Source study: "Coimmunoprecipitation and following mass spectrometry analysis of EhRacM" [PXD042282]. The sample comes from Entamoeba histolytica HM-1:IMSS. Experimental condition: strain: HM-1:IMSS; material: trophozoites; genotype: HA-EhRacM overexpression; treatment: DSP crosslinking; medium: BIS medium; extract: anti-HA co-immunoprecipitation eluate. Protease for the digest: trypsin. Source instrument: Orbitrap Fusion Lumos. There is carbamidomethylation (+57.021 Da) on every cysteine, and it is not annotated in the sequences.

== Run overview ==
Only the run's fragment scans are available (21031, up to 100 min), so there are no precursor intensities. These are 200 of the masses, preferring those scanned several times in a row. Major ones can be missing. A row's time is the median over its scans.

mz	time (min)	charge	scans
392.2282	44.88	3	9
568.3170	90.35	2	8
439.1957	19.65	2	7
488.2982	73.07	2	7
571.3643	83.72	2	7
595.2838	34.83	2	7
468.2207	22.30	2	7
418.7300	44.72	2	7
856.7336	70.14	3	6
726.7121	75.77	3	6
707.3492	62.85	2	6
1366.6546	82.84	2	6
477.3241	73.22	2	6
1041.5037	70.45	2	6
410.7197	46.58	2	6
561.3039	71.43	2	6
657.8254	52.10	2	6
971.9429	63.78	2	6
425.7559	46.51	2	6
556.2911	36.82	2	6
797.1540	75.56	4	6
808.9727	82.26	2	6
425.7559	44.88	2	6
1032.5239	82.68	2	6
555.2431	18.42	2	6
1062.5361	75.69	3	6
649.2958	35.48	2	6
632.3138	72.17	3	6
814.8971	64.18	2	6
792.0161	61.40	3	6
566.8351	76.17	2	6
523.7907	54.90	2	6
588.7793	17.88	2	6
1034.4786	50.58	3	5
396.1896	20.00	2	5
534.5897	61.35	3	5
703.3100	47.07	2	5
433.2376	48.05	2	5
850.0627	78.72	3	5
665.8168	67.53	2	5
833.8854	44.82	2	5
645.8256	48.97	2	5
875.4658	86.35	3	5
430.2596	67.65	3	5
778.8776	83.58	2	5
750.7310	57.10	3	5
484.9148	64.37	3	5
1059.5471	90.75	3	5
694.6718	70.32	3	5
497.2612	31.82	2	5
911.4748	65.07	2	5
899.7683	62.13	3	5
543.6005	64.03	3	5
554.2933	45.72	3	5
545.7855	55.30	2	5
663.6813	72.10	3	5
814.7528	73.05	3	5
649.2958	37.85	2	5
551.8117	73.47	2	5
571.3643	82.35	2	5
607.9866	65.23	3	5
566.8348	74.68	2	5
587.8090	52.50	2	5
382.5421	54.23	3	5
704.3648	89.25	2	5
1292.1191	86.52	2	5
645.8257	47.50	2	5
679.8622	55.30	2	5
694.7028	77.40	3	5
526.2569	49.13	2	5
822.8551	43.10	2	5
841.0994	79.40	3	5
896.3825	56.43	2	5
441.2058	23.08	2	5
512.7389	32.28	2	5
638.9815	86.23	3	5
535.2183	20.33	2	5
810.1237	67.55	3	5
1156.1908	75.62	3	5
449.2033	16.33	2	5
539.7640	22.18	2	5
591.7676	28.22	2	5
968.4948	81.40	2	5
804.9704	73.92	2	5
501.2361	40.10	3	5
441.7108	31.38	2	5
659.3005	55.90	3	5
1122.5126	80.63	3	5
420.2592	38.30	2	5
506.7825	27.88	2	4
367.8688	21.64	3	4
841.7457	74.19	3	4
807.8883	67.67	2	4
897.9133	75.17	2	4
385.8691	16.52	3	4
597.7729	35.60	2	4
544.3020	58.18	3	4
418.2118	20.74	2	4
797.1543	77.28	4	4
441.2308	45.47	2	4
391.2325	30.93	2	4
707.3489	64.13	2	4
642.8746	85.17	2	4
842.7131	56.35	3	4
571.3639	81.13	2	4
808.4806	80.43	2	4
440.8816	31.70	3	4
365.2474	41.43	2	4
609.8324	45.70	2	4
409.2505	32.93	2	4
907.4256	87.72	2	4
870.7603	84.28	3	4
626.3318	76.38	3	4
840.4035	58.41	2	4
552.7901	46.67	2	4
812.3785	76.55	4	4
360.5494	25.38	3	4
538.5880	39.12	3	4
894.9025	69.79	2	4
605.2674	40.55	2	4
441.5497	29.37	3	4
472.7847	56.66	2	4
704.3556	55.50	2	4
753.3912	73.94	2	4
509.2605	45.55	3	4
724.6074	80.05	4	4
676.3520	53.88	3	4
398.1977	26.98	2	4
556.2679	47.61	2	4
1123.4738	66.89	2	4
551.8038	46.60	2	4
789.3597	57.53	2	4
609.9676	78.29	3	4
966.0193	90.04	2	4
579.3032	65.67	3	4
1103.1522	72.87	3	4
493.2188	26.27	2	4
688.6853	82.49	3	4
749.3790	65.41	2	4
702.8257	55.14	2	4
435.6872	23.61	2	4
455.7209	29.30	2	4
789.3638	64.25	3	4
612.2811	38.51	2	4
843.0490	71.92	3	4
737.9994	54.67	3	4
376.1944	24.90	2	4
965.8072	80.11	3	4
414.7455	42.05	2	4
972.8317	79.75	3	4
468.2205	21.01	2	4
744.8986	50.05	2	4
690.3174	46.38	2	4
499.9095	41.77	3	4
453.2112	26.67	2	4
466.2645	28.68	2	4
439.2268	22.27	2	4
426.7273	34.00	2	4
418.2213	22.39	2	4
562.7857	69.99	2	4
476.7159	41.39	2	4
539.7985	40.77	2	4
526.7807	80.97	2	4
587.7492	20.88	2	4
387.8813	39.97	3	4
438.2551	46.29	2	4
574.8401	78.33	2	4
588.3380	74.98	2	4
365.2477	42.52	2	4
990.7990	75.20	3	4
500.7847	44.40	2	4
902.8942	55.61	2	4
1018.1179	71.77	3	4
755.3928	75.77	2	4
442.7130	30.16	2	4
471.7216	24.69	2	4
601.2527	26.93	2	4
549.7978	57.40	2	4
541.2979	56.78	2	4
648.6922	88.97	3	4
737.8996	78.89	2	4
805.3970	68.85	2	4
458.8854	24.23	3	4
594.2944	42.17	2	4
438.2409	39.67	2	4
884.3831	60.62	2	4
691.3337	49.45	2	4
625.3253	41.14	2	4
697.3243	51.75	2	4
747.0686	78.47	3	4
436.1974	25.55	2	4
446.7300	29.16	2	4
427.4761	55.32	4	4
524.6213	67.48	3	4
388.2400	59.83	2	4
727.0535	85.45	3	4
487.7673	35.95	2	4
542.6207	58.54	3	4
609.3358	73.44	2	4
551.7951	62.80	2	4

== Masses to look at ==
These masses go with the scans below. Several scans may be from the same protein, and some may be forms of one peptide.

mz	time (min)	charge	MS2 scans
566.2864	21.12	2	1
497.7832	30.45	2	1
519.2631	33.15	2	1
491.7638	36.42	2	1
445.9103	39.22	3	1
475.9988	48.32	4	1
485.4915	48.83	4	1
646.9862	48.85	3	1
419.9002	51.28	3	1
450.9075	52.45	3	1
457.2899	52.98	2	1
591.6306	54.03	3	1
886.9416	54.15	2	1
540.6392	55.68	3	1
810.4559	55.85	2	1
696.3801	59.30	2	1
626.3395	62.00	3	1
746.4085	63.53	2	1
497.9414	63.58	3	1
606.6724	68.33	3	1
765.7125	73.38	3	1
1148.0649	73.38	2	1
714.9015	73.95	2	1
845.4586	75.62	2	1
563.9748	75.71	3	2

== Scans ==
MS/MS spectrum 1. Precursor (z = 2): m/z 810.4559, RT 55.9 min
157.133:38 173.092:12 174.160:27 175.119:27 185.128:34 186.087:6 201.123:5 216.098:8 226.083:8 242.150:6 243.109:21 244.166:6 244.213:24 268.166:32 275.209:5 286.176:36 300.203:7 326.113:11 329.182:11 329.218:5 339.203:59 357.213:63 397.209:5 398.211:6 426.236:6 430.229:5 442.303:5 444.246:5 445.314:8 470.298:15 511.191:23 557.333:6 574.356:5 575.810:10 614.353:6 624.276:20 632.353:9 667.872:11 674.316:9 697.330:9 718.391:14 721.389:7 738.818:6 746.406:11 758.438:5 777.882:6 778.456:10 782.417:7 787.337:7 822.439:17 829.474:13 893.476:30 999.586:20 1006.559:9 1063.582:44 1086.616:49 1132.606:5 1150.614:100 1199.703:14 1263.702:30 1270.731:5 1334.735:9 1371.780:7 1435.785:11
Peptide candidates:
  AITAISGLATM[+15.9949]EGLKK (99%)
From: Uncharacterized protein (EHI_068510, C4LU42)
Peak assignments:
mz,ion
275.21,y2+
445.31,y4+
574.36,y5+
721.39,y6+
822.44,y7+
893.48,y8+
1006.56,y9+
1063.58,y10+
1150.61,y11+
575.81,y11++
1263.70,y12+
632.35,y12++
1334.74,y13+
667.87,y13++
1435.79,y14+
718.39,y14++
185.13,b2+
286.18,b3+
357.21,b4+
470.30,b5+
557.33,b6+
614.35,b7+
758.44,y7-CH4SO+
829.47,y8-CH4SO+
999.59,y10-CH4SO+
1086.62,y11-CH4SO+
1132.61,y11-H2O+
1199.70,y12-CH4SO+
1270.73,y13-CH4SO+
1371.78,y14-CH4SO+
268.17,b3-H2O+
339.20,b4-H2O+
157.13,a2+
329.22,a4+
442.30,a5+
778.46,prec-CH4SO++
173.09,TA internal
201.12,IS internal
242.15,GLA internal
329.18,AISG internal

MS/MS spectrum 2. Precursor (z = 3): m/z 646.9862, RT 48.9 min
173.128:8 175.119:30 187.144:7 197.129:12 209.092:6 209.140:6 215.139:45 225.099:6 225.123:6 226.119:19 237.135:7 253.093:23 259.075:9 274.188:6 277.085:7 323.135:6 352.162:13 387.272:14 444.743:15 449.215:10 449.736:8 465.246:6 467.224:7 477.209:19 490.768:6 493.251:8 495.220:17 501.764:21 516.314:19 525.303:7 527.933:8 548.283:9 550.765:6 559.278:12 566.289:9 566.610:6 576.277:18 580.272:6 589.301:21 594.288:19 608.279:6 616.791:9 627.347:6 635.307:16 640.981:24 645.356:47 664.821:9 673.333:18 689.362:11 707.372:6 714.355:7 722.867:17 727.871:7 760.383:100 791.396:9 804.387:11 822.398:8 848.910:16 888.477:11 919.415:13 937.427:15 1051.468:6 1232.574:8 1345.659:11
Peptide candidates:
  EIDHVLDDNKDEELVR (99%)
From: Uncharacterized protein (EHI_068510, C4LU42)
Peak assignments:
mz,ion
175.12,y1+
274.19,y2+
387.27,y3+
516.31,y4+
645.36,y5+
760.38,y6+
888.48,y7+
444.74,y7++
501.76,y8++
559.28,y9++
1232.57,y10+
616.79,y10++
1345.66,y11+
673.33,y11++
722.87,y12++
791.40,y13++
527.93,y13+++
848.91,y14++
495.22,b4+
594.29,b5+
707.37,b6+
822.40,b7+
937.43,b8+
1051.47,b9+
627.35,y5-H2O+
493.25,y8-NH3++
550.77,y9-NH3++
608.28,y10-NH3++
664.82,y11-NH3++
714.36,y12-NH3++
225.12,b2-H2O+
477.21,b4-H2O+
576.28,b5-H2O+
689.36,b6-H2O+
804.39,b7-H2O+
919.42,b8-H2O+
215.14,a2+
467.22,a4+
566.29,a5+
640.98,prec-H2O+++
209.14,HV-CO internal
225.10,DH-CO internal
237.14,HV internal
253.09,DH internal
352.16,DHV internal
465.25,IDHV internal

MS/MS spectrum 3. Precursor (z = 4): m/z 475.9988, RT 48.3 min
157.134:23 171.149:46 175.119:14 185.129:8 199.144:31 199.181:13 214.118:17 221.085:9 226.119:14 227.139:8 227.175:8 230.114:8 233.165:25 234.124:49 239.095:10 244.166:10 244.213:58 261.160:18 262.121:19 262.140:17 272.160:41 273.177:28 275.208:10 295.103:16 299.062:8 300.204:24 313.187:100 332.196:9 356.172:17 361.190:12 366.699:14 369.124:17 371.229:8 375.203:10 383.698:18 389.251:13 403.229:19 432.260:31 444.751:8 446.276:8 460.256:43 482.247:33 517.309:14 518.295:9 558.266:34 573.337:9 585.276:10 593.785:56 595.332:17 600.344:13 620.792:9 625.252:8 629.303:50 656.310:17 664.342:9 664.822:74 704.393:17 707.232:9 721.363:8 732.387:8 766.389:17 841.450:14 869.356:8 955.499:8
Peptide candidates:
  VVNFIAAACNHSVENKK (99%)
From: Uncharacterized protein (EHI_068510, C4LU42)
Peak assignments:
mz,ion
275.21,y2+
389.25,y3+
518.30,y4+
704.39,y6+
841.45,y7+
955.50,y8+
558.27,y9++
593.79,y10++
629.30,y11++
664.82,y12++
721.36,y13++
199.14,b2+
313.19,b3+
460.26,b4+
573.34,b5+
585.28,y10-NH3++
620.79,y11-NH3++
656.31,y12-NH3++
171.15,a2+
432.26,a4+
157.13,IA-CO internal
185.13,IA internal
214.12,VN internal
233.17,FI-CO internal
234.12,NF-CO internal
261.16,FI internal
262.12,NF internal
332.20,FIA internal
361.19,VNF internal
375.20,NFI internal

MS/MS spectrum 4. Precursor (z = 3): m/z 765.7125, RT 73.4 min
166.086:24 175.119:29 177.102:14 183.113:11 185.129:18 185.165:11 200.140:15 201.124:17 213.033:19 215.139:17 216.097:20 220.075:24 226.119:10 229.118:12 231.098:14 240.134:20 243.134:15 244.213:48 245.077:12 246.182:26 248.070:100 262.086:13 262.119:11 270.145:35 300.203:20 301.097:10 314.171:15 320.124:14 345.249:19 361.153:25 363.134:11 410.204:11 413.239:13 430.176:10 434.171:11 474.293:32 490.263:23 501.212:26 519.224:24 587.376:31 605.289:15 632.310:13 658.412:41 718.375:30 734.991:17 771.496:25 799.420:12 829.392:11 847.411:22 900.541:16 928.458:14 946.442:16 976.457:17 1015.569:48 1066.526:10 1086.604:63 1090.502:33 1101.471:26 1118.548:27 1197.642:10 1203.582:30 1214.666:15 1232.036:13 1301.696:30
Peptide candidates:
  SCLSAITNM[+15.9949]SQADELAIEVVK (99%)
From: Uncharacterized protein (EHI_068510, C4LU42)
Peak assignments:
mz,ion
246.18,y2+
345.25,y3+
474.29,y4+
587.38,y5+
658.41,y6+
771.50,y7+
900.54,y8+
1015.57,y9+
1086.60,y10+
1214.67,y11+
1301.70,y12+
248.07,b2+
361.15,b3+
519.22,b5+
632.31,b6+
1197.64,y11-NH3+
430.18,b4-H2O+
501.21,b5-H2O+
829.39,b8-H2O+
220.08,a2+
183.11,LS-H2O internal
185.13,AI internal
201.12,LS internal
215.14,IT internal
216.10,TN internal
229.12,EV internal
243.13,EL internal
245.08,DE internal
262.09,NM[+15.9949] internal
314.17,ELA internal
363.13,TNM[+15.9949] internal
413.24,AIEV internal
434.17,M[+15.9949]SQA internal

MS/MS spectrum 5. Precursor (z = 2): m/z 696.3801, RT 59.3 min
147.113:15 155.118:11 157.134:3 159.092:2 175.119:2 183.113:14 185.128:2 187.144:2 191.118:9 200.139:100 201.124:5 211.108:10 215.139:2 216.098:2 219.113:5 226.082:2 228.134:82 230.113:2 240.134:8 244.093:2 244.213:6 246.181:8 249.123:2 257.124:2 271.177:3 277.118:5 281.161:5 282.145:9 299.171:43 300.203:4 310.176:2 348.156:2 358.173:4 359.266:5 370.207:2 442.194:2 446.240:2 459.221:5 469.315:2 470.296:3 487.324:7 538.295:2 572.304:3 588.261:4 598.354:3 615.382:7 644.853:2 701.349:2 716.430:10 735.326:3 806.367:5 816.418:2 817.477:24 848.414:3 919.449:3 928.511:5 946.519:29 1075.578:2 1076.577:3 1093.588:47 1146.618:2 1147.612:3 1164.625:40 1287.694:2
Peptide candidates:
  NLAFETTQQIVK (99%)
From: Uncharacterized protein (EHI_068510, C4LU42)
Peak assignments:
mz,ion
147.11,y1+
246.18,y2+
359.27,y3+
487.32,y4+
615.38,y5+
716.43,y6+
817.48,y7+
946.52,y8+
1093.59,y9+
1164.63,y10+
228.13,b2+
299.17,b3+
446.24,b4+
469.32,y4-H2O+
470.30,y4-NH3+
598.35,y5-NH3+
928.51,y8-H2O+
1075.58,y9-H2O+
538.30,y9-H2O++
1146.62,y10-H2O+
211.11,b2-NH3+
281.16,b3-H2O+
282.15,b3-NH3+
200.14,a2+
271.18,a3+
157.13,LA-CO internal
185.13,LA internal
191.12,AF-CO internal
219.11,AF internal
230.11,TQ internal
249.12,FE-CO internal
257.12,QQ internal
277.12,FE internal
348.16,AFE internal
358.17,TQQ internal
370.21,QQI internal
459.22,TTQQ internal

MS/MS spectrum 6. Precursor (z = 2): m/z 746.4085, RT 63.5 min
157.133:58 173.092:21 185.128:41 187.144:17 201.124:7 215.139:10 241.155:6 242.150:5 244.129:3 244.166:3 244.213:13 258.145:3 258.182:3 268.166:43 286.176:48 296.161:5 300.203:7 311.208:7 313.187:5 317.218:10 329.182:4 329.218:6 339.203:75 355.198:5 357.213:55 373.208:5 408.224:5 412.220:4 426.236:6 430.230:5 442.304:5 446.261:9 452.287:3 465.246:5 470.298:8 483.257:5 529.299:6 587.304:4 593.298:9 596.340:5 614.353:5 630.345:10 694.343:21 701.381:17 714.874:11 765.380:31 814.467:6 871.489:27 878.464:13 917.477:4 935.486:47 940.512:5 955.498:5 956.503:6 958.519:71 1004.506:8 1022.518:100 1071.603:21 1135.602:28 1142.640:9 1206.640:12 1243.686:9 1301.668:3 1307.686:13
Compared with scan 1, this peptide measures about 128.09 Da lighter. The peaks in common include that scan's b2+, b3+, b4+, b5+ and b7+. Moved by the same mass: that scan's y4+ to 317.22 (y3+ here), y5+ to 446.26 (y4+ here), y6+ to 593.30 (y5+ here), y7+ to 694.34 (y6+ here), y8+ to 765.38 (y7+ here).
Peptide candidates:
  AITAISGLATM[+15.9949]EGLK (99%)
From: Uncharacterized protein (EHI_068510, C4LU42)
Peak assignments:
mz,ion
317.22,y3+
446.26,y4+
593.30,y5+
694.34,y6+
765.38,y7+
878.46,y8+
935.49,y9+
1022.52,y10+
1135.60,y11+
1206.64,y12+
1307.69,y13+
185.13,b2+
286.18,b3+
357.21,b4+
470.30,b5+
614.35,b7+
529.30,y5-CH4SO+
630.35,y6-CH4SO+
701.38,y7-CH4SO+
814.47,y8-CH4SO+
871.49,y9-CH4SO+
917.48,y9-H2O+
958.52,y10-CH4SO+
1004.51,y10-H2O+
1071.60,y11-CH4SO+
1142.64,y12-CH4SO+
1243.69,y13-CH4SO+
268.17,b3-H2O+
339.20,b4-H2O+
452.29,b5-H2O+
596.34,b7-H2O+
157.13,a2+
258.18,a3+
329.22,a4+
442.30,a5+
173.09,TA internal
187.14,IT-CO internal
201.12,IS internal
215.14,IT internal
242.15,GLA internal
258.15,ISG internal
329.18,AISG internal
373.21,TAIS internal

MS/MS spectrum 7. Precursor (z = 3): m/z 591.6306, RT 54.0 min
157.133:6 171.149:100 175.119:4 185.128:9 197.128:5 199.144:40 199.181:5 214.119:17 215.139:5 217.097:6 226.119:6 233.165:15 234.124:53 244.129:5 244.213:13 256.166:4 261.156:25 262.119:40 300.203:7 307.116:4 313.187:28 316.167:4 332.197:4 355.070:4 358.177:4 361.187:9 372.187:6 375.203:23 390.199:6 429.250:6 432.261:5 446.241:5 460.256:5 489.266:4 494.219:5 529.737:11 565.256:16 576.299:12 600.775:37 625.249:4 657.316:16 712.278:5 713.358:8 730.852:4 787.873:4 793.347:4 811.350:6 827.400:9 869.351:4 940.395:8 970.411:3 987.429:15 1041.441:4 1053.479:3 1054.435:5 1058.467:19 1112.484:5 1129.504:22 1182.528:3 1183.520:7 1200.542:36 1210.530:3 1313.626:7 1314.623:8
Relative to scan 3, the neutral mass is about 128.10 Da lighter. Recurring here: that scan's b2+, b3+ and b4+. Moved by the same mass: that scan's y3+ to 261.16 (y2+ here), y4+ to 390.20 (y3+ here), y6+ to 576.30 (y5+ here), y7+ to 713.36 (y6+ here), y8+ to 827.40 (y7+ here).
Peptide candidates:
  VVNFIAAACNHSVENK (99%)
From: Uncharacterized protein (EHI_068510, C4LU42)
Peak assignments:
mz,ion
261.16,y2+
390.20,y3+
489.27,y4+
576.30,y5+
713.36,y6+
827.40,y7+
987.43,y8+
494.22,y8++
1058.47,y9+
529.74,y9++
1129.50,y10+
565.26,y10++
1200.54,y11+
600.78,y11++
1313.63,y12+
657.32,y12++
730.85,y13++
787.87,y14++
199.14,b2+
313.19,b3+
460.26,b4+
244.13,y2-NH3+
372.19,y3-H2O+
970.41,y8-NH3+
1041.44,y9-NH3+
1112.48,y10-NH3+
1182.53,y11-H2O+
1183.52,y11-NH3+
171.15,a2+
432.26,a4+
157.13,IA-CO internal
185.13,IA internal
214.12,VN internal
234.12,NF-CO internal
256.17,IAA internal
262.12,NF internal
332.20,FIA internal
361.19,VNF internal
375.20,NFI internal
446.24,NFIA internal
1314.62,y12+ M+1

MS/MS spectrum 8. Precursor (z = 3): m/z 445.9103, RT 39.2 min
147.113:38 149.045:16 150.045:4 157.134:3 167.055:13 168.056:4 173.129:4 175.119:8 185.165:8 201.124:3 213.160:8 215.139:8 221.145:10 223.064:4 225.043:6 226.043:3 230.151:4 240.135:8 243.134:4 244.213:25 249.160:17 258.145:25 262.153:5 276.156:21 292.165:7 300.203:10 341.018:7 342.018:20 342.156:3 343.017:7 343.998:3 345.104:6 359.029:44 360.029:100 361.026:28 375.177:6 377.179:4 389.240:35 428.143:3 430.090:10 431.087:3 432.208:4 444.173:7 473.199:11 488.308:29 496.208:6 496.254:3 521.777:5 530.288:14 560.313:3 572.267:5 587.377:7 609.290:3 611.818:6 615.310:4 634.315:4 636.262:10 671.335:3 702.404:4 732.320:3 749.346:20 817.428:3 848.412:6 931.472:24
Peptide candidates:
  LYKNDDVVLEK (99%)
From: Uncharacterized protein (EHI_068510, C4LU42)
Peak assignments:
mz,ion
147.11,y1+
276.16,y2+
389.24,y3+
488.31,y4+
587.38,y5+
702.40,y6+
817.43,y7+
931.47,y8+
530.29,y9++
611.82,y10++
634.32,b5+
749.35,b6+
375.18,b6++
848.41,b7+
258.15,y2-H2O+
732.32,b6-NH3+
521.78,b9-H2O++
249.16,a2+
345.10,NDD internal
444.17,NDDV internal
473.20,KNDD internal

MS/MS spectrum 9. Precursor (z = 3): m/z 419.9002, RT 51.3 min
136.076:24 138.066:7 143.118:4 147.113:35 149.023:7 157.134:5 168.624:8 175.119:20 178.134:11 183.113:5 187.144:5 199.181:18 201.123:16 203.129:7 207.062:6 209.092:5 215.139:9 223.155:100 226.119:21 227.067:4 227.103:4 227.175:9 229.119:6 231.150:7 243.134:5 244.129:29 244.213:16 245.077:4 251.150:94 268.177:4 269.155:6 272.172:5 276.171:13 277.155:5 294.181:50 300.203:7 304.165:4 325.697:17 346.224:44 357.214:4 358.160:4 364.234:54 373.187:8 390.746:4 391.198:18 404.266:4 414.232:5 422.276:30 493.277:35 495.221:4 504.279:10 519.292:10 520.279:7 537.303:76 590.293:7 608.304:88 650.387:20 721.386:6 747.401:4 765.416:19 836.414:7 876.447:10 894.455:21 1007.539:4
Peptide candidates:
  HIIEDLDKFK (99%)
From: Uncharacterized protein (EHI_068510, C4LU42)
Peak assignments:
mz,ion
147.11,y1+
294.18,y2+
422.28,y3+
537.30,y4+
269.16,y4++
650.39,y5+
325.70,y5++
765.42,y6+
894.46,y7+
1007.54,y8+
504.28,y8++
251.15,b2+
364.23,b3+
493.28,b4+
608.30,b5+
721.39,b6+
836.41,b7+
276.17,y2-H2O+
277.16,y2-NH3+
404.27,y3-H2O+
203.13,y3-NH3++
519.29,y4-H2O+
520.28,y4-NH3+
747.40,y6-H2O+
876.45,y7-H2O+
346.22,b3-H2O+
590.29,b5-H2O+
223.16,a2+
199.18,II-CO internal
201.12,DL-CO internal
215.14,IE-CO internal
227.07,ED-H2O internal
227.18,II internal
229.12,DL internal
243.13,IE internal
244.13,DK internal
245.08,ED internal
357.21,LDK internal
358.16,IED internal
391.20,DKF internal

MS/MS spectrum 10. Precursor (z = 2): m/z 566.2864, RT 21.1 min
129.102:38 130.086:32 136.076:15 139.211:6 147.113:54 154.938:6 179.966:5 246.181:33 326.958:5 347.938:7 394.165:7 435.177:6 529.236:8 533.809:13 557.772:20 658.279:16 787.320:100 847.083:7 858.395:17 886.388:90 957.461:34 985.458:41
Peptide candidates:
  NREEEEVVK (99%)
From: Uncharacterized protein (EHI_068510, C4LU42)
Peak assignments:
mz,ion
147.11,y1+
246.18,y2+
529.24,b4+
658.28,b5+
787.32,b6+
394.17,b6++
886.39,b7+
985.46,b8+
129.10,y1-H2O+
130.09,y1-NH3+
858.40,a7+
957.46,a8+
557.77,prec-NH3++

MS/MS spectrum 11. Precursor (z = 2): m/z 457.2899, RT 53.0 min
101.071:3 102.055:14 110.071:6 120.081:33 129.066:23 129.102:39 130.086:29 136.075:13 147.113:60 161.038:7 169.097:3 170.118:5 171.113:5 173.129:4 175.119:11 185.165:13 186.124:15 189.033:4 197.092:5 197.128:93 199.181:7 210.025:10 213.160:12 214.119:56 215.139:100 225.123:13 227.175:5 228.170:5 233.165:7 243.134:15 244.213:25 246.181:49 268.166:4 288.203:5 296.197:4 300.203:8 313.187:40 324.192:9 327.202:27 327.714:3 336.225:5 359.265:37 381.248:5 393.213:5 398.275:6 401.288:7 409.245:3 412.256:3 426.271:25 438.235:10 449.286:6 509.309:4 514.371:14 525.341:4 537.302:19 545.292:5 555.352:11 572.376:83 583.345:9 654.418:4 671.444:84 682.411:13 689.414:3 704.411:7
Peptide candidates:
  EIVNVIVK (85%)
From: Uncharacterized protein (EHI_068510, C4LU42)
Peak assignments:
mz,ion
147.11,y1+
246.18,y2+
359.27,y3+
572.38,y5+
671.44,y6+
336.23,y6++
243.13,b2+
129.10,y1-H2O+
130.09,y1-NH3+
228.17,y2-H2O+
555.35,y5-NH3+
654.42,y6-NH3+
327.71,y6-NH3++
225.12,b2-H2O+
324.19,b3-H2O+
438.24,b4-H2O+
537.30,b5-H2O+
102.06,a1+
215.14,a2+
185.17,IV-CO internal
186.12,VN-CO internal
213.16,IV internal
214.12,VN internal
313.19,VNV internal
327.20,IVN internal
426.27,IVNV internal

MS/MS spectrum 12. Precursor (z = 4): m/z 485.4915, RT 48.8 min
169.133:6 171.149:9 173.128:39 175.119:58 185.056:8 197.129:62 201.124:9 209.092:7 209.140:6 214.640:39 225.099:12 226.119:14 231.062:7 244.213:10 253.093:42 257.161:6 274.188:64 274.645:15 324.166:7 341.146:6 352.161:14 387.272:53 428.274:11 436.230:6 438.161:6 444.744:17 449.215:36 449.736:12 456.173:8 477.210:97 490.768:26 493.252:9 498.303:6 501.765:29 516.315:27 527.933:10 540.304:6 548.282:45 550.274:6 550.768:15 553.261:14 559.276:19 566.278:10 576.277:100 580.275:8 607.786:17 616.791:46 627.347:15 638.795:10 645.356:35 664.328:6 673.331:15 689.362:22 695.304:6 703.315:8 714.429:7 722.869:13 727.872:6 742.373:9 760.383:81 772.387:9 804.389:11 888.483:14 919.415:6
The same neutral mass as scan 2, in a different charge state and at about the same time. Shared peaks include that scan's y7+, y7++, y8++, y9++, y10++, y11++, y12++ and y13+++.
Peptide candidates:
  EIDHVLDDNKDEELVR (99%)
From: Uncharacterized protein (EHI_068510, C4LU42)
Peak assignments:
mz,ion
175.12,y1+
274.19,y2+
387.27,y3+
516.32,y4+
645.36,y5+
760.38,y6+
888.48,y7+
444.74,y7++
501.77,y8++
559.28,y9++
616.79,y10++
673.33,y11++
722.87,y12++
527.93,y13+++
566.28,y14+++
257.16,y2-NH3+
498.30,y4-H2O+
627.35,y5-H2O+
742.37,y6-H2O+
436.23,y7-NH3++
493.25,y8-NH3++
550.27,y9-H2O++
550.77,y9-NH3++
607.79,y10-H2O++
664.33,y11-H2O++
477.21,b4-H2O+
576.28,b5-H2O+
689.36,b6-H2O+
804.39,b7-H2O+
919.42,b8-H2O+
638.80,b11-H2O++
703.32,b12-H2O++
225.10,DH-CO internal
231.06,DD internal
253.09,DH internal
352.16,DHV internal

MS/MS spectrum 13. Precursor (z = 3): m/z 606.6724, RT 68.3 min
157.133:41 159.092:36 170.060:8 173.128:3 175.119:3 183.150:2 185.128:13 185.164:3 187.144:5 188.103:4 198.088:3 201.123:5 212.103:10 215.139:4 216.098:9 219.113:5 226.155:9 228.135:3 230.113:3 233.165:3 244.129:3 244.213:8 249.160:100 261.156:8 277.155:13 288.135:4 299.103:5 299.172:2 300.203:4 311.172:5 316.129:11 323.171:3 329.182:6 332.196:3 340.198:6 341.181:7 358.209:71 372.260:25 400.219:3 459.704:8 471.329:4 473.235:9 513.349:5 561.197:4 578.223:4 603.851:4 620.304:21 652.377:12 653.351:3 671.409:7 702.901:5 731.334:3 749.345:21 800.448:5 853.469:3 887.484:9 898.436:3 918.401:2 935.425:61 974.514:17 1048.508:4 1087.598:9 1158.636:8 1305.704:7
Peptide candidates:
  ALNTLFALSSEAEVPKK (99%)
From: Uncharacterized protein (EHI_068510, C4LU42)
Peak assignments:
mz,ion
372.26,y3+
471.33,y4+
671.41,y6+
800.45,y7+
887.48,y8+
974.51,y9+
1087.60,y10+
1158.64,y11+
1305.70,y12+
653.35,y12++
185.13,b2+
299.17,b3+
400.22,b4+
157.13,a2+
311.17,LNT-H2O internal
329.18,LNT internal
332.20,LFA internal

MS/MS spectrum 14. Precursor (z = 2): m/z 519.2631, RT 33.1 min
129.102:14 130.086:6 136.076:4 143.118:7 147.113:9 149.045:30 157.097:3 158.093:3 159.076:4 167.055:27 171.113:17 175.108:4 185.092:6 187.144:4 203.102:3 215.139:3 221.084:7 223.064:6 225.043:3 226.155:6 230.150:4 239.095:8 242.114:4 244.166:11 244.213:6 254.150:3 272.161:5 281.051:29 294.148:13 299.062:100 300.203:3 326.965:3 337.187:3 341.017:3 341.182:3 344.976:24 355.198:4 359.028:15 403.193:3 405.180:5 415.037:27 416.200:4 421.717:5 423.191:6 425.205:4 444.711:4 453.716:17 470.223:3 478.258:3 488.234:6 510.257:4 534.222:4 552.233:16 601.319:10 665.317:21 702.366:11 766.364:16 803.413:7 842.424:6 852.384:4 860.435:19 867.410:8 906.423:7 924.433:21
Peptide candidates:
  LGTTLEEM[+15.9949]K (99%)
From: Uncharacterized protein (EHI_068510, C4LU42)
Peak assignments:
mz,ion
147.11,y1+
294.15,y2+
423.19,y3+
552.23,y4+
665.32,y5+
766.36,y6+
867.41,y7+
924.43,y8+
171.11,b2+
272.16,b3+
129.10,y1-H2O+
130.09,y1-NH3+
230.15,y2-CH4SO+
405.18,y3-H2O+
488.23,y4-CH4SO+
534.22,y4-H2O+
601.32,y5-CH4SO+
702.37,y6-CH4SO+
803.41,y7-CH4SO+
425.21,y7-H2O++
860.44,y8-CH4SO+
906.42,y8-H2O+
453.72,y8-H2O++
254.15,b3-H2O+
355.20,b4-H2O+
143.12,a2+
244.17,a3+
510.26,prec-H2O++

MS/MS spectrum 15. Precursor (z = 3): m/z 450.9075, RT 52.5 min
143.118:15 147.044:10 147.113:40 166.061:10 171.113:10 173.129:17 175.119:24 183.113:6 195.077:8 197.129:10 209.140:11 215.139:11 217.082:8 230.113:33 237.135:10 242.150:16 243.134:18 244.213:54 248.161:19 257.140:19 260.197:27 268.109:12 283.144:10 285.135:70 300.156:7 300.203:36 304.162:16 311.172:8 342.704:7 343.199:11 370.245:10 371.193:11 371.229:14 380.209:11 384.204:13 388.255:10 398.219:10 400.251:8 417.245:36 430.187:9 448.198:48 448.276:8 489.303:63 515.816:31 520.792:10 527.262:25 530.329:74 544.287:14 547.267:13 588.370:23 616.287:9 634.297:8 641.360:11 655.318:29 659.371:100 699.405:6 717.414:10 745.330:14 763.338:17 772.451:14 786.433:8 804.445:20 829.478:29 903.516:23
Peptide candidates:
  YFHVSEVTQIK (99%)
From: Uncharacterized protein (EHI_068510, C4LU42)
Peak assignments:
mz,ion
147.11,y1+
260.20,y2+
388.26,y3+
489.30,y4+
588.37,y5+
717.41,y6+
804.45,y7+
903.52,y8+
520.79,y9++
448.20,b3+
547.27,b4+
634.30,b5+
763.34,b6+
370.25,y3-H2O+
371.23,y3-NH3+
699.41,y6-H2O+
786.43,y7-H2O+
430.19,b3-H2O+
616.29,b5-H2O+
745.33,b6-H2O+
283.14,a2+
343.20,TQI internal
384.20,FHV internal
Probable co-eluting peptide: AGLEIIER (2+), giving y1+ 175.12, b3+ 242.15, y2+ 304.16, b4+ 371.19, y3+ 417.25, y4+ 530.33, y5+ 659.37, y6+ 772.45, y7+ 829.48

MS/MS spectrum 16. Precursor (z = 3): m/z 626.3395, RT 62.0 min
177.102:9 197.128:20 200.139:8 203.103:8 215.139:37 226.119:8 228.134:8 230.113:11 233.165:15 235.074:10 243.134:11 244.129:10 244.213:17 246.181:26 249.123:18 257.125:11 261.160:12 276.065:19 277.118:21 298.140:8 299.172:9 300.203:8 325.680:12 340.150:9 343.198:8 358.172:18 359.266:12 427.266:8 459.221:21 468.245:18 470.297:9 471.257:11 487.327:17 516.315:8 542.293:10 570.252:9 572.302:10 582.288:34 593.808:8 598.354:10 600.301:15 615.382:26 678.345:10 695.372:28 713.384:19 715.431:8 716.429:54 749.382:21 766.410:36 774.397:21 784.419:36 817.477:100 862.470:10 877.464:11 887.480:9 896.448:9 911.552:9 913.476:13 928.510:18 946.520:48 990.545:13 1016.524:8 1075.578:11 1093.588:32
Relative to scan 5, the neutral mass is about 485.25 Da heavier. The peaks in common include that scan's y2+, y3+, y4+, y5+, y6+, y7+, y8+ and y9+. Shifted by that mass: that scan's b2+ to 713.38 (b6+ here), b3+ to 784.42 (b7+ here).
Peptide candidates:
  ELDKNLAFETTQQIVK (99%)
From: Uncharacterized protein (EHI_068510, C4LU42)
Peak assignments:
mz,ion
246.18,y2+
359.27,y3+
487.33,y4+
615.38,y5+
716.43,y6+
817.48,y7+
946.52,y8+
1093.59,y9+
243.13,b2+
600.30,b5+
713.38,b6+
784.42,b7+
470.30,y4-NH3+
598.35,y5-NH3+
928.51,y8-H2O+
1075.58,y9-H2O+
340.15,b3-H2O+
468.25,b4-H2O+
582.29,b5-H2O+
695.37,b6-H2O+
766.41,b7-H2O+
913.48,b8-H2O+
215.14,a2+
572.30,a5+
200.14,NL-CO internal
203.10,TT internal
228.13,NL internal
230.11,TQ internal
244.13,DK internal
249.12,FE-CO internal
257.13,QQ internal
277.12,FE internal
299.17,NLA internal
358.17,DKN internal
427.27,KNLA internal
459.22,TTQQ internal
471.26,LDKN internal

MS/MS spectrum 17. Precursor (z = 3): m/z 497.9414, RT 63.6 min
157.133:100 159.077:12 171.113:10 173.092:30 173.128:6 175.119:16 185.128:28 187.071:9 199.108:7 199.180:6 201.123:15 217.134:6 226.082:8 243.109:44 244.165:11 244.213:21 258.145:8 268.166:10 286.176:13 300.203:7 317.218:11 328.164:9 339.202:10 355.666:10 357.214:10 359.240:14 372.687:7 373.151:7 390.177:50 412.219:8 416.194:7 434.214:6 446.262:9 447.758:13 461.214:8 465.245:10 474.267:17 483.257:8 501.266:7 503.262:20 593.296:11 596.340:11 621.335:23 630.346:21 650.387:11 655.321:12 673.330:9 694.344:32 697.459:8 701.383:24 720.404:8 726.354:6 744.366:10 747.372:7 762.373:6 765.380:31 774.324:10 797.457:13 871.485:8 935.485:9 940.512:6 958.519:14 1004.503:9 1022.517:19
Same neutral mass as scan 6, at another charge and at about the same time. The peaks in common include scan 6's b4+, y3+, y4+, y5+, y6+, y7+, y9+ and y10+.
Peptide candidates:
  AITAISGLATM[+15.9949]EGLK (99%)
From: Uncharacterized protein (EHI_068510, C4LU42)
Peak assignments:
mz,ion
317.22,y3+
446.26,y4+
593.30,y5+
694.34,y6+
765.38,y7+
935.49,y9+
1022.52,y10+
185.13,b2+
286.18,b3+
357.21,b4+
630.35,y6-CH4SO+
701.38,y7-CH4SO+
747.37,y7-H2O+
871.49,y9-CH4SO+
958.52,y10-CH4SO+
1004.50,y10-H2O+
268.17,b3-H2O+
339.20,b4-H2O+
596.34,b7-H2O+
157.13,a2+
258.15,ISG internal

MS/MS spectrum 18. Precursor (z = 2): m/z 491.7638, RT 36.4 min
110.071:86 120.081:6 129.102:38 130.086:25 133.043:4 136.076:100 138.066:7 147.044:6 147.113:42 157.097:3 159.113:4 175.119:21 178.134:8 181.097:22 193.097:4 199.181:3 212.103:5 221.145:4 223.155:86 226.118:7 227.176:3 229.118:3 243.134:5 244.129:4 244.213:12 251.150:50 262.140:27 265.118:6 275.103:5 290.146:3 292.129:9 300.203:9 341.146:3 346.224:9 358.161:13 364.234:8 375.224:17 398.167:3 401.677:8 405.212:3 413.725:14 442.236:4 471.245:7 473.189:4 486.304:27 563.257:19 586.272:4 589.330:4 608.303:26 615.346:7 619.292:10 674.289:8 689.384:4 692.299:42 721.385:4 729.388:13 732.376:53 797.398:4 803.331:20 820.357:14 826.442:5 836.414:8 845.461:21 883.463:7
Against scan 9, the neutral mass is about 275.17 Da lighter. Recurring here: that scan's b2+, b3+, b5+, b6+, b7+ and y1+. Shifted by that mass: scan 9's y4+ to 262.14 (y2+ here), y5+ to 375.22 (y3+ here), y7+ to 619.29 (y5+ here), y8+ to 732.38 (y6+ here).
Peptide candidates:
  HIIEDLDK (99%)
From: Uncharacterized protein (EHI_068510, C4LU42)
Peak assignments:
mz,ion
147.11,y1+
262.14,y2+
375.22,y3+
619.29,y5+
732.38,y6+
845.46,y7+
251.15,b2+
364.23,b3+
608.30,b5+
721.39,b6+
836.41,b7+
129.10,y1-H2O+
130.09,y1-NH3+
244.13,y2-H2O+
346.22,b3-H2O+
223.16,a2+
199.18,II-CO internal
227.18,II internal
229.12,DL internal
243.13,IE internal
358.16,IED internal
471.25,IIED internal
473.19,EDLD internal
110.07,imm. H

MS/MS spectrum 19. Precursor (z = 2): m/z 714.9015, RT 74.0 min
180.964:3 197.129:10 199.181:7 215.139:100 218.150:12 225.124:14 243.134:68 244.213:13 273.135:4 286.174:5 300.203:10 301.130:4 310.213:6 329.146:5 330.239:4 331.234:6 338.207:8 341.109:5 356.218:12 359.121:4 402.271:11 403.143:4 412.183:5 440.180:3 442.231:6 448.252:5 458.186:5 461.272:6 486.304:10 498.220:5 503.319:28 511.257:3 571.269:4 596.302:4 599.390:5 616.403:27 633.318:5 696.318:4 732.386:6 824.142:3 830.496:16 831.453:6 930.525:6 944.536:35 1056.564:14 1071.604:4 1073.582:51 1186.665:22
Peptide candidates:
  ELIENDVITALAK (99%)
From: Uncharacterized protein (EHI_068510, C4LU42)
Peak assignments:
mz,ion
218.15,y2+
331.23,y3+
402.27,y4+
503.32,y5+
616.40,y6+
830.50,y8+
944.54,y9+
1073.58,y10+
1186.67,y11+
243.13,b2+
356.22,b3+
1056.56,y10-NH3+
225.12,b2-H2O+
338.21,b3-H2O+
696.32,b6-H2O+
215.14,a2+
286.17,ITA internal
329.15,NDV internal
341.11,END-H2O internal
359.12,END internal
442.23,NDVI internal
458.19,ENDV internal

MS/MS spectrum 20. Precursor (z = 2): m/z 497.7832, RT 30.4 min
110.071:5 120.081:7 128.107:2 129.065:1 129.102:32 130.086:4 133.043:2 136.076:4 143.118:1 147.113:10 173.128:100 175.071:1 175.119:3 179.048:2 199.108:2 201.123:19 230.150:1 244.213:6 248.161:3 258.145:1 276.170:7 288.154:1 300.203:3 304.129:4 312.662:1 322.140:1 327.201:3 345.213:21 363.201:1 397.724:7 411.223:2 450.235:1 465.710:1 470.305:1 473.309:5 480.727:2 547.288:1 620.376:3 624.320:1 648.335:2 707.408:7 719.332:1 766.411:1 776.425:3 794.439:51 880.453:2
Peptide candidates:
  SISSFKPTK (99%)
From: Uncharacterized protein (EHI_068510, C4LU42)
Peak assignments:
mz,ion
147.11,y1+
248.16,y2+
345.21,y3+
473.31,y4+
620.38,y5+
707.41,y6+
794.44,y7+
397.72,y7++
201.12,b2+
288.15,b3+
129.10,y1-H2O+
130.09,y1-NH3+
230.15,y2-H2O+
327.20,y3-H2O+
776.43,y7-H2O+
173.13,a2+
175.07,SS internal
199.11,PT internal
276.17,FK internal
304.13,SSF-H2O internal
322.14,SSF internal
363.20,SFK internal
450.24,SSFK internal
120.08,imm. F

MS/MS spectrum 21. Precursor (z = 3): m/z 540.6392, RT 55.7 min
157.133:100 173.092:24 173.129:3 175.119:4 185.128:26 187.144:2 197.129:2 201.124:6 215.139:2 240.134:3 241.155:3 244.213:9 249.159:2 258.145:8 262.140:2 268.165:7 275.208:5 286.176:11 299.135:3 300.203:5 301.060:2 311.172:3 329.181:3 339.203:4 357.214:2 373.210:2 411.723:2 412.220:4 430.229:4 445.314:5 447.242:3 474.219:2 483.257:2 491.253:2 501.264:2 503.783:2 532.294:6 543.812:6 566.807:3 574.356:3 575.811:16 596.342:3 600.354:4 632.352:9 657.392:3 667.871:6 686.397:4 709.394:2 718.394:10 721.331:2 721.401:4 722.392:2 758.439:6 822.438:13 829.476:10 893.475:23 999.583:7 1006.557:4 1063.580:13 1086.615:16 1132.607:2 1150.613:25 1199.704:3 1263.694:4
The same neutral mass as scan 1, at another charge and at about the same time. Recurring here: scan 1's y9+, y10+, y11+, y11++, y12+, y12++, y13++ and y14++.
Peptide candidates:
  AITAISGLATM[+15.9949]EGLKK (99%)
From: Uncharacterized protein (EHI_068510, C4LU42)
Peak assignments:
mz,ion
275.21,y2+
445.31,y4+
574.36,y5+
822.44,y7+
411.72,y7++
893.48,y8+
447.24,y8++
1006.56,y9+
503.78,y9++
1063.58,y10+
532.29,y10++
1150.61,y11+
575.81,y11++
1263.69,y12+
632.35,y12++
667.87,y13++
718.39,y14++
185.13,b2+
286.18,b3+
357.21,b4+
657.39,y6-CH4SO+
758.44,y7-CH4SO+
829.48,y8-CH4SO+
999.58,y10-CH4SO+
1086.62,y11-CH4SO+
1132.61,y11-H2O+
543.81,y11-CH4SO++
566.81,y11-H2O++
1199.70,y12-CH4SO+
600.35,y12-CH4SO++
686.40,y14-CH4SO++
709.39,y14-H2O++
268.17,b3-H2O+
339.20,b4-H2O+
596.34,b7-H2O+
157.13,a2+
173.09,TA internal
173.13,IS-CO internal
187.14,IT-CO internal
197.13,IT-H2O internal
201.12,IS internal
215.14,IT internal
240.13,ISG-H2O internal
258.15,ISG internal
329.18,AISG internal
373.21,TAIS internal

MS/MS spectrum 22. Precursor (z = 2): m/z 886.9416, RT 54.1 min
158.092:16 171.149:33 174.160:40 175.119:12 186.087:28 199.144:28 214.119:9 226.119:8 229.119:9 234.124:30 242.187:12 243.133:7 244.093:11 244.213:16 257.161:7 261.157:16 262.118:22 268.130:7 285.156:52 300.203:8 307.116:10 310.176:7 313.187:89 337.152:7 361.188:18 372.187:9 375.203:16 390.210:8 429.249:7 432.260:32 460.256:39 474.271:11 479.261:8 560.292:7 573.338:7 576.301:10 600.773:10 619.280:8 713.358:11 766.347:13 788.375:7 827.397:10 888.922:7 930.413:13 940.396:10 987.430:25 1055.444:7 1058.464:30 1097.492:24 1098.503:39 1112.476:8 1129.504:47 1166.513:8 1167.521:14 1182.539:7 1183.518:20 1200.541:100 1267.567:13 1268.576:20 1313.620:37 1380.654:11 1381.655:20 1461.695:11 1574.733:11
Same neutral mass as scan 7, in a different charge state and at about the same time. Recurring here: that scan's y6+, y7+, y8+, y9+, y10+, y11+, y11++ and y12+.
Peptide candidates:
  VVNFIAAACNHSVENK (99%)
From: Uncharacterized protein (EHI_068510, C4LU42)
Peak assignments:
mz,ion
261.16,y2+
576.30,y5+
713.36,y6+
827.40,y7+
987.43,y8+
1058.46,y9+
1129.50,y10+
1200.54,y11+
600.77,y11++
1313.62,y12+
1574.73,y14+
199.14,b2+
313.19,b3+
460.26,b4+
573.34,b5+
372.19,y3-H2O+
1112.48,y10-NH3+
1182.54,y11-H2O+
1183.52,y11-NH3+
171.15,a2+
432.26,a4+
214.12,VN internal
229.12,VE internal
234.12,NF-CO internal
244.09,EN internal
262.12,NF internal
361.19,VNF internal
375.20,NFI internal
474.27,VNFI internal

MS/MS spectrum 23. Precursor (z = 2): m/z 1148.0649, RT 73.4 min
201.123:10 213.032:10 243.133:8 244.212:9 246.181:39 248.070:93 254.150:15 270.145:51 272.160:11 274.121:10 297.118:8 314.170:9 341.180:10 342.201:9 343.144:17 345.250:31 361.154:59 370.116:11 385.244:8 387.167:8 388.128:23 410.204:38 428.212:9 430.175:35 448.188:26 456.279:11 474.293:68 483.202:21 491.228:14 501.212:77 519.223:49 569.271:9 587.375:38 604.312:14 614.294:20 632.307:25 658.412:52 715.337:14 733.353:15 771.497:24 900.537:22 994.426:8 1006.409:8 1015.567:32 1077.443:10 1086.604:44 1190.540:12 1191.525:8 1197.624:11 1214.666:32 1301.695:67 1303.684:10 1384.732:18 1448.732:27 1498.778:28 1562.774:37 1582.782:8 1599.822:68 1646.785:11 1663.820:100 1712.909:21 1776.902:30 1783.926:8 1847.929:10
Same neutral mass as scan 4, in a different charge state and at about the same time. Recurring here: scan 4's y5+, y6+, y7+, y8+, y9+, y10+, y11+ and y12+.
Peptide candidates:
  SCLSAITNM[+15.9949]SQADELAIEVVK (99%)
From: Uncharacterized protein (EHI_068510, C4LU42)
Peak assignments:
mz,ion
246.18,y2+
345.25,y3+
474.29,y4+
587.38,y5+
658.41,y6+
771.50,y7+
900.54,y8+
1015.57,y9+
1086.60,y10+
1214.67,y11+
1301.70,y12+
1448.73,y13+
1562.77,y14+
1663.82,y15+
1776.90,y16+
1847.93,y17+
248.07,b2+
361.15,b3+
448.19,b4+
519.22,b5+
632.31,b6+
733.35,b7+
994.43,b9+
456.28,y4-H2O+
1384.73,y13-CH4SO+
1498.78,y14-CH4SO+
1599.82,y15-CH4SO+
1646.79,y15-NH3+
1712.91,y16-CH4SO+
343.14,b3-H2O+
430.18,b4-H2O+
501.21,b5-H2O+
614.29,b6-H2O+
491.23,a5+
604.31,a6+
201.12,LS internal
243.13,EL internal
254.15,LSA-H2O internal
272.16,LSA internal
274.12,CL internal
314.17,ELA internal
342.20,IEV internal
385.24,LSAI internal

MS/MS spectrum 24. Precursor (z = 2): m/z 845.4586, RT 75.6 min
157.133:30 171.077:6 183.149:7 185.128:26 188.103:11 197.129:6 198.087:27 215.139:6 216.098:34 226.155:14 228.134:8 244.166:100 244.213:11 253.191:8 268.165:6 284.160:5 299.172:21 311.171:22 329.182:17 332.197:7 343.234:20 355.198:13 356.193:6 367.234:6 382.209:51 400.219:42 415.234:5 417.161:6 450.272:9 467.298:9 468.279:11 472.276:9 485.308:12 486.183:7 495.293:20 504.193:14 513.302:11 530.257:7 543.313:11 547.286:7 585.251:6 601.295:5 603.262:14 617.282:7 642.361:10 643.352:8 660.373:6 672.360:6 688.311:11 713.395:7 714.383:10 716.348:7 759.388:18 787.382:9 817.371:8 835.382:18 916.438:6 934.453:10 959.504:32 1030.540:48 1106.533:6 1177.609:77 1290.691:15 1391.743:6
Compared with scan 13, this peptide measures about 128.09 Da lighter. Shared peaks include that scan's b2+, b3+ and b4+. Moved by the same mass: scan 13's y3+ to 244.17 (y2+ here), y4+ to 343.23 (y3+ here), y6+ to 543.31 (y5+ here), y7+ to 672.36 (y6+ here), y8+ to 759.39 (y7+ here).
Peptide candidates:
  ALNTLFALSSEAEVPK (99%)
From: Uncharacterized protein (EHI_068510, C4LU42)
Peak assignments:
mz,ion
244.17,y2+
343.23,y3+
472.28,y4+
543.31,y5+
672.36,y6+
759.39,y7+
959.50,y9+
1030.54,y10+
1177.61,y11+
1290.69,y12+
1391.74,y13+
185.13,b2+
299.17,b3+
400.22,b4+
513.30,b5+
660.37,b6+
226.16,y2-H2O+
382.21,b4-H2O+
495.29,b5-H2O+
642.36,b6-H2O+
713.40,b7-H2O+
714.38,b7-NH3+
157.13,a2+
485.31,a5+
188.10,NT-CO internal
197.13,VP internal
198.09,NT-H2O internal
215.14,TL internal
216.10,NT internal
228.13,LN internal
311.17,LNT-H2O internal
329.18,LNT internal
332.20,LFA internal
417.16,SEAE internal

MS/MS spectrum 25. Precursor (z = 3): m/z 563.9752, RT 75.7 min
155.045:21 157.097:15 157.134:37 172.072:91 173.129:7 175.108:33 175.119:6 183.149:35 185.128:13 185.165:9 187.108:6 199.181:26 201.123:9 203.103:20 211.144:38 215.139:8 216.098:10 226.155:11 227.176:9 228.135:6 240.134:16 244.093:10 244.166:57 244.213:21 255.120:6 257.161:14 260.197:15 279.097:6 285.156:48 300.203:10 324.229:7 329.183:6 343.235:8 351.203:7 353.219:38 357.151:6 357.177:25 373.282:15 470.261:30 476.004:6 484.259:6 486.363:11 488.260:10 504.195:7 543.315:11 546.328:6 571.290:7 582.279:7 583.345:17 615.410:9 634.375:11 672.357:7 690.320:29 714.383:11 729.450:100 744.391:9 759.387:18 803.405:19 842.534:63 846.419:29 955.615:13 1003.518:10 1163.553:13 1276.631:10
The same neutral mass as scan 24, at another charge and at about the same time. Shared peaks include that scan's b2+, y2+, y3+, y5+, y6+ and y7+.
Peptide candidates:
  ALNTLFALSSEAEVPK (90%)
From: Uncharacterized protein (EHI_068510, C4LU42)
Peak assignments:
mz,ion
244.17,y2+
343.24,y3+
543.32,y5+
672.36,y6+
759.39,y7+
846.42,y8+
185.13,b2+
226.16,y2-H2O+
744.39,y14-H2O++
714.38,b7-NH3+
157.13,a2+
Probable co-eluting peptide: GNLINELLIK (2+), giving b2+ 172.07, y2+ 260.20, b3+ 285.16, y3+ 373.28, y4+ 486.36, y5+ 615.41, y6+ 729.45, y7+ 842.53, y8+ 955.62

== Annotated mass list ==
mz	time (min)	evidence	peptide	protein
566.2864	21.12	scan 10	NREEEEVVK	Uncharacterized protein (C4LU42)
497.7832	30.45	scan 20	SISSFKPTK	Uncharacterized protein (C4LU42)
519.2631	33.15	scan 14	LGTTLEEM[+15.9949]K	Uncharacterized protein (C4LU42)
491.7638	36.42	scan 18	HIIEDLDK	Uncharacterized protein (C4LU42)
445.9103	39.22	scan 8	LYKNDDVVLEK	Uncharacterized protein (C4LU42)
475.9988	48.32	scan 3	VVNFIAAACNHSVENKK	Uncharacterized protein (C4LU42)
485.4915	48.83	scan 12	EIDHVLDDNKDEELVR	Uncharacterized protein (C4LU42)
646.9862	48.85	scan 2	EIDHVLDDNKDEELVR	Uncharacterized protein (C4LU42)
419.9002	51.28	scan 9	HIIEDLDKFK	Uncharacterized protein (C4LU42)
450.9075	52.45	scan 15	YFHVSEVTQIK	Uncharacterized protein (C4LU42)
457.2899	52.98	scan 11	EIVNVIVK	Uncharacterized protein (C4LU42)
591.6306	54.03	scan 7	VVNFIAAACNHSVENK	Uncharacterized protein (C4LU42)
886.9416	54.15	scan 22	VVNFIAAACNHSVENK	Uncharacterized protein (C4LU42)
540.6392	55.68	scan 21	AITAISGLATM[+15.9949]EGLKK	Uncharacterized protein (C4LU42)
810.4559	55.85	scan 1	AITAISGLATM[+15.9949]EGLKK	Uncharacterized protein (C4LU42)
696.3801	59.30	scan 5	NLAFETTQQIVK	Uncharacterized protein (C4LU42)
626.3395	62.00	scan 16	ELDKNLAFETTQQIVK	Uncharacterized protein (C4LU42)
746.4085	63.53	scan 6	AITAISGLATM[+15.9949]EGLK	Uncharacterized protein (C4LU42)
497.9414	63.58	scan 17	AITAISGLATM[+15.9949]EGLK	Uncharacterized protein (C4LU42)
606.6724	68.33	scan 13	ALNTLFALSSEAEVPKK	Uncharacterized protein (C4LU42)
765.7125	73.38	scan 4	SCLSAITNM[+15.9949]SQADELAIEVVK	Uncharacterized protein (C4LU42)
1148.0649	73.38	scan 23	SCLSAITNM[+15.9949]SQADELAIEVVK	Uncharacterized protein (C4LU42)
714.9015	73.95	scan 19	ELIENDVITALAK	Uncharacterized protein (C4LU42)
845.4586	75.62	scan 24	ALNTLFALSSEAEVPK	Uncharacterized protein (C4LU42)
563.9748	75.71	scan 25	ALNTLFALSSEAEVPK	Uncharacterized protein (C4LU42)

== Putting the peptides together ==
- Scans 1, 2, 3, 4, 5, 6, 7, 8, 9, 10, 11, 12, 13, 14, 15, 16, 17, 18, 19, 20, 21, 22, 23, 24 and 25: 19 peptides of Uncharacterized protein (EHI_068510, C4LU42). These scans cover residues 393-422, 428-443, 469-478, 486-542, 626-642, 664-707 and 713-721 of its 744 residues.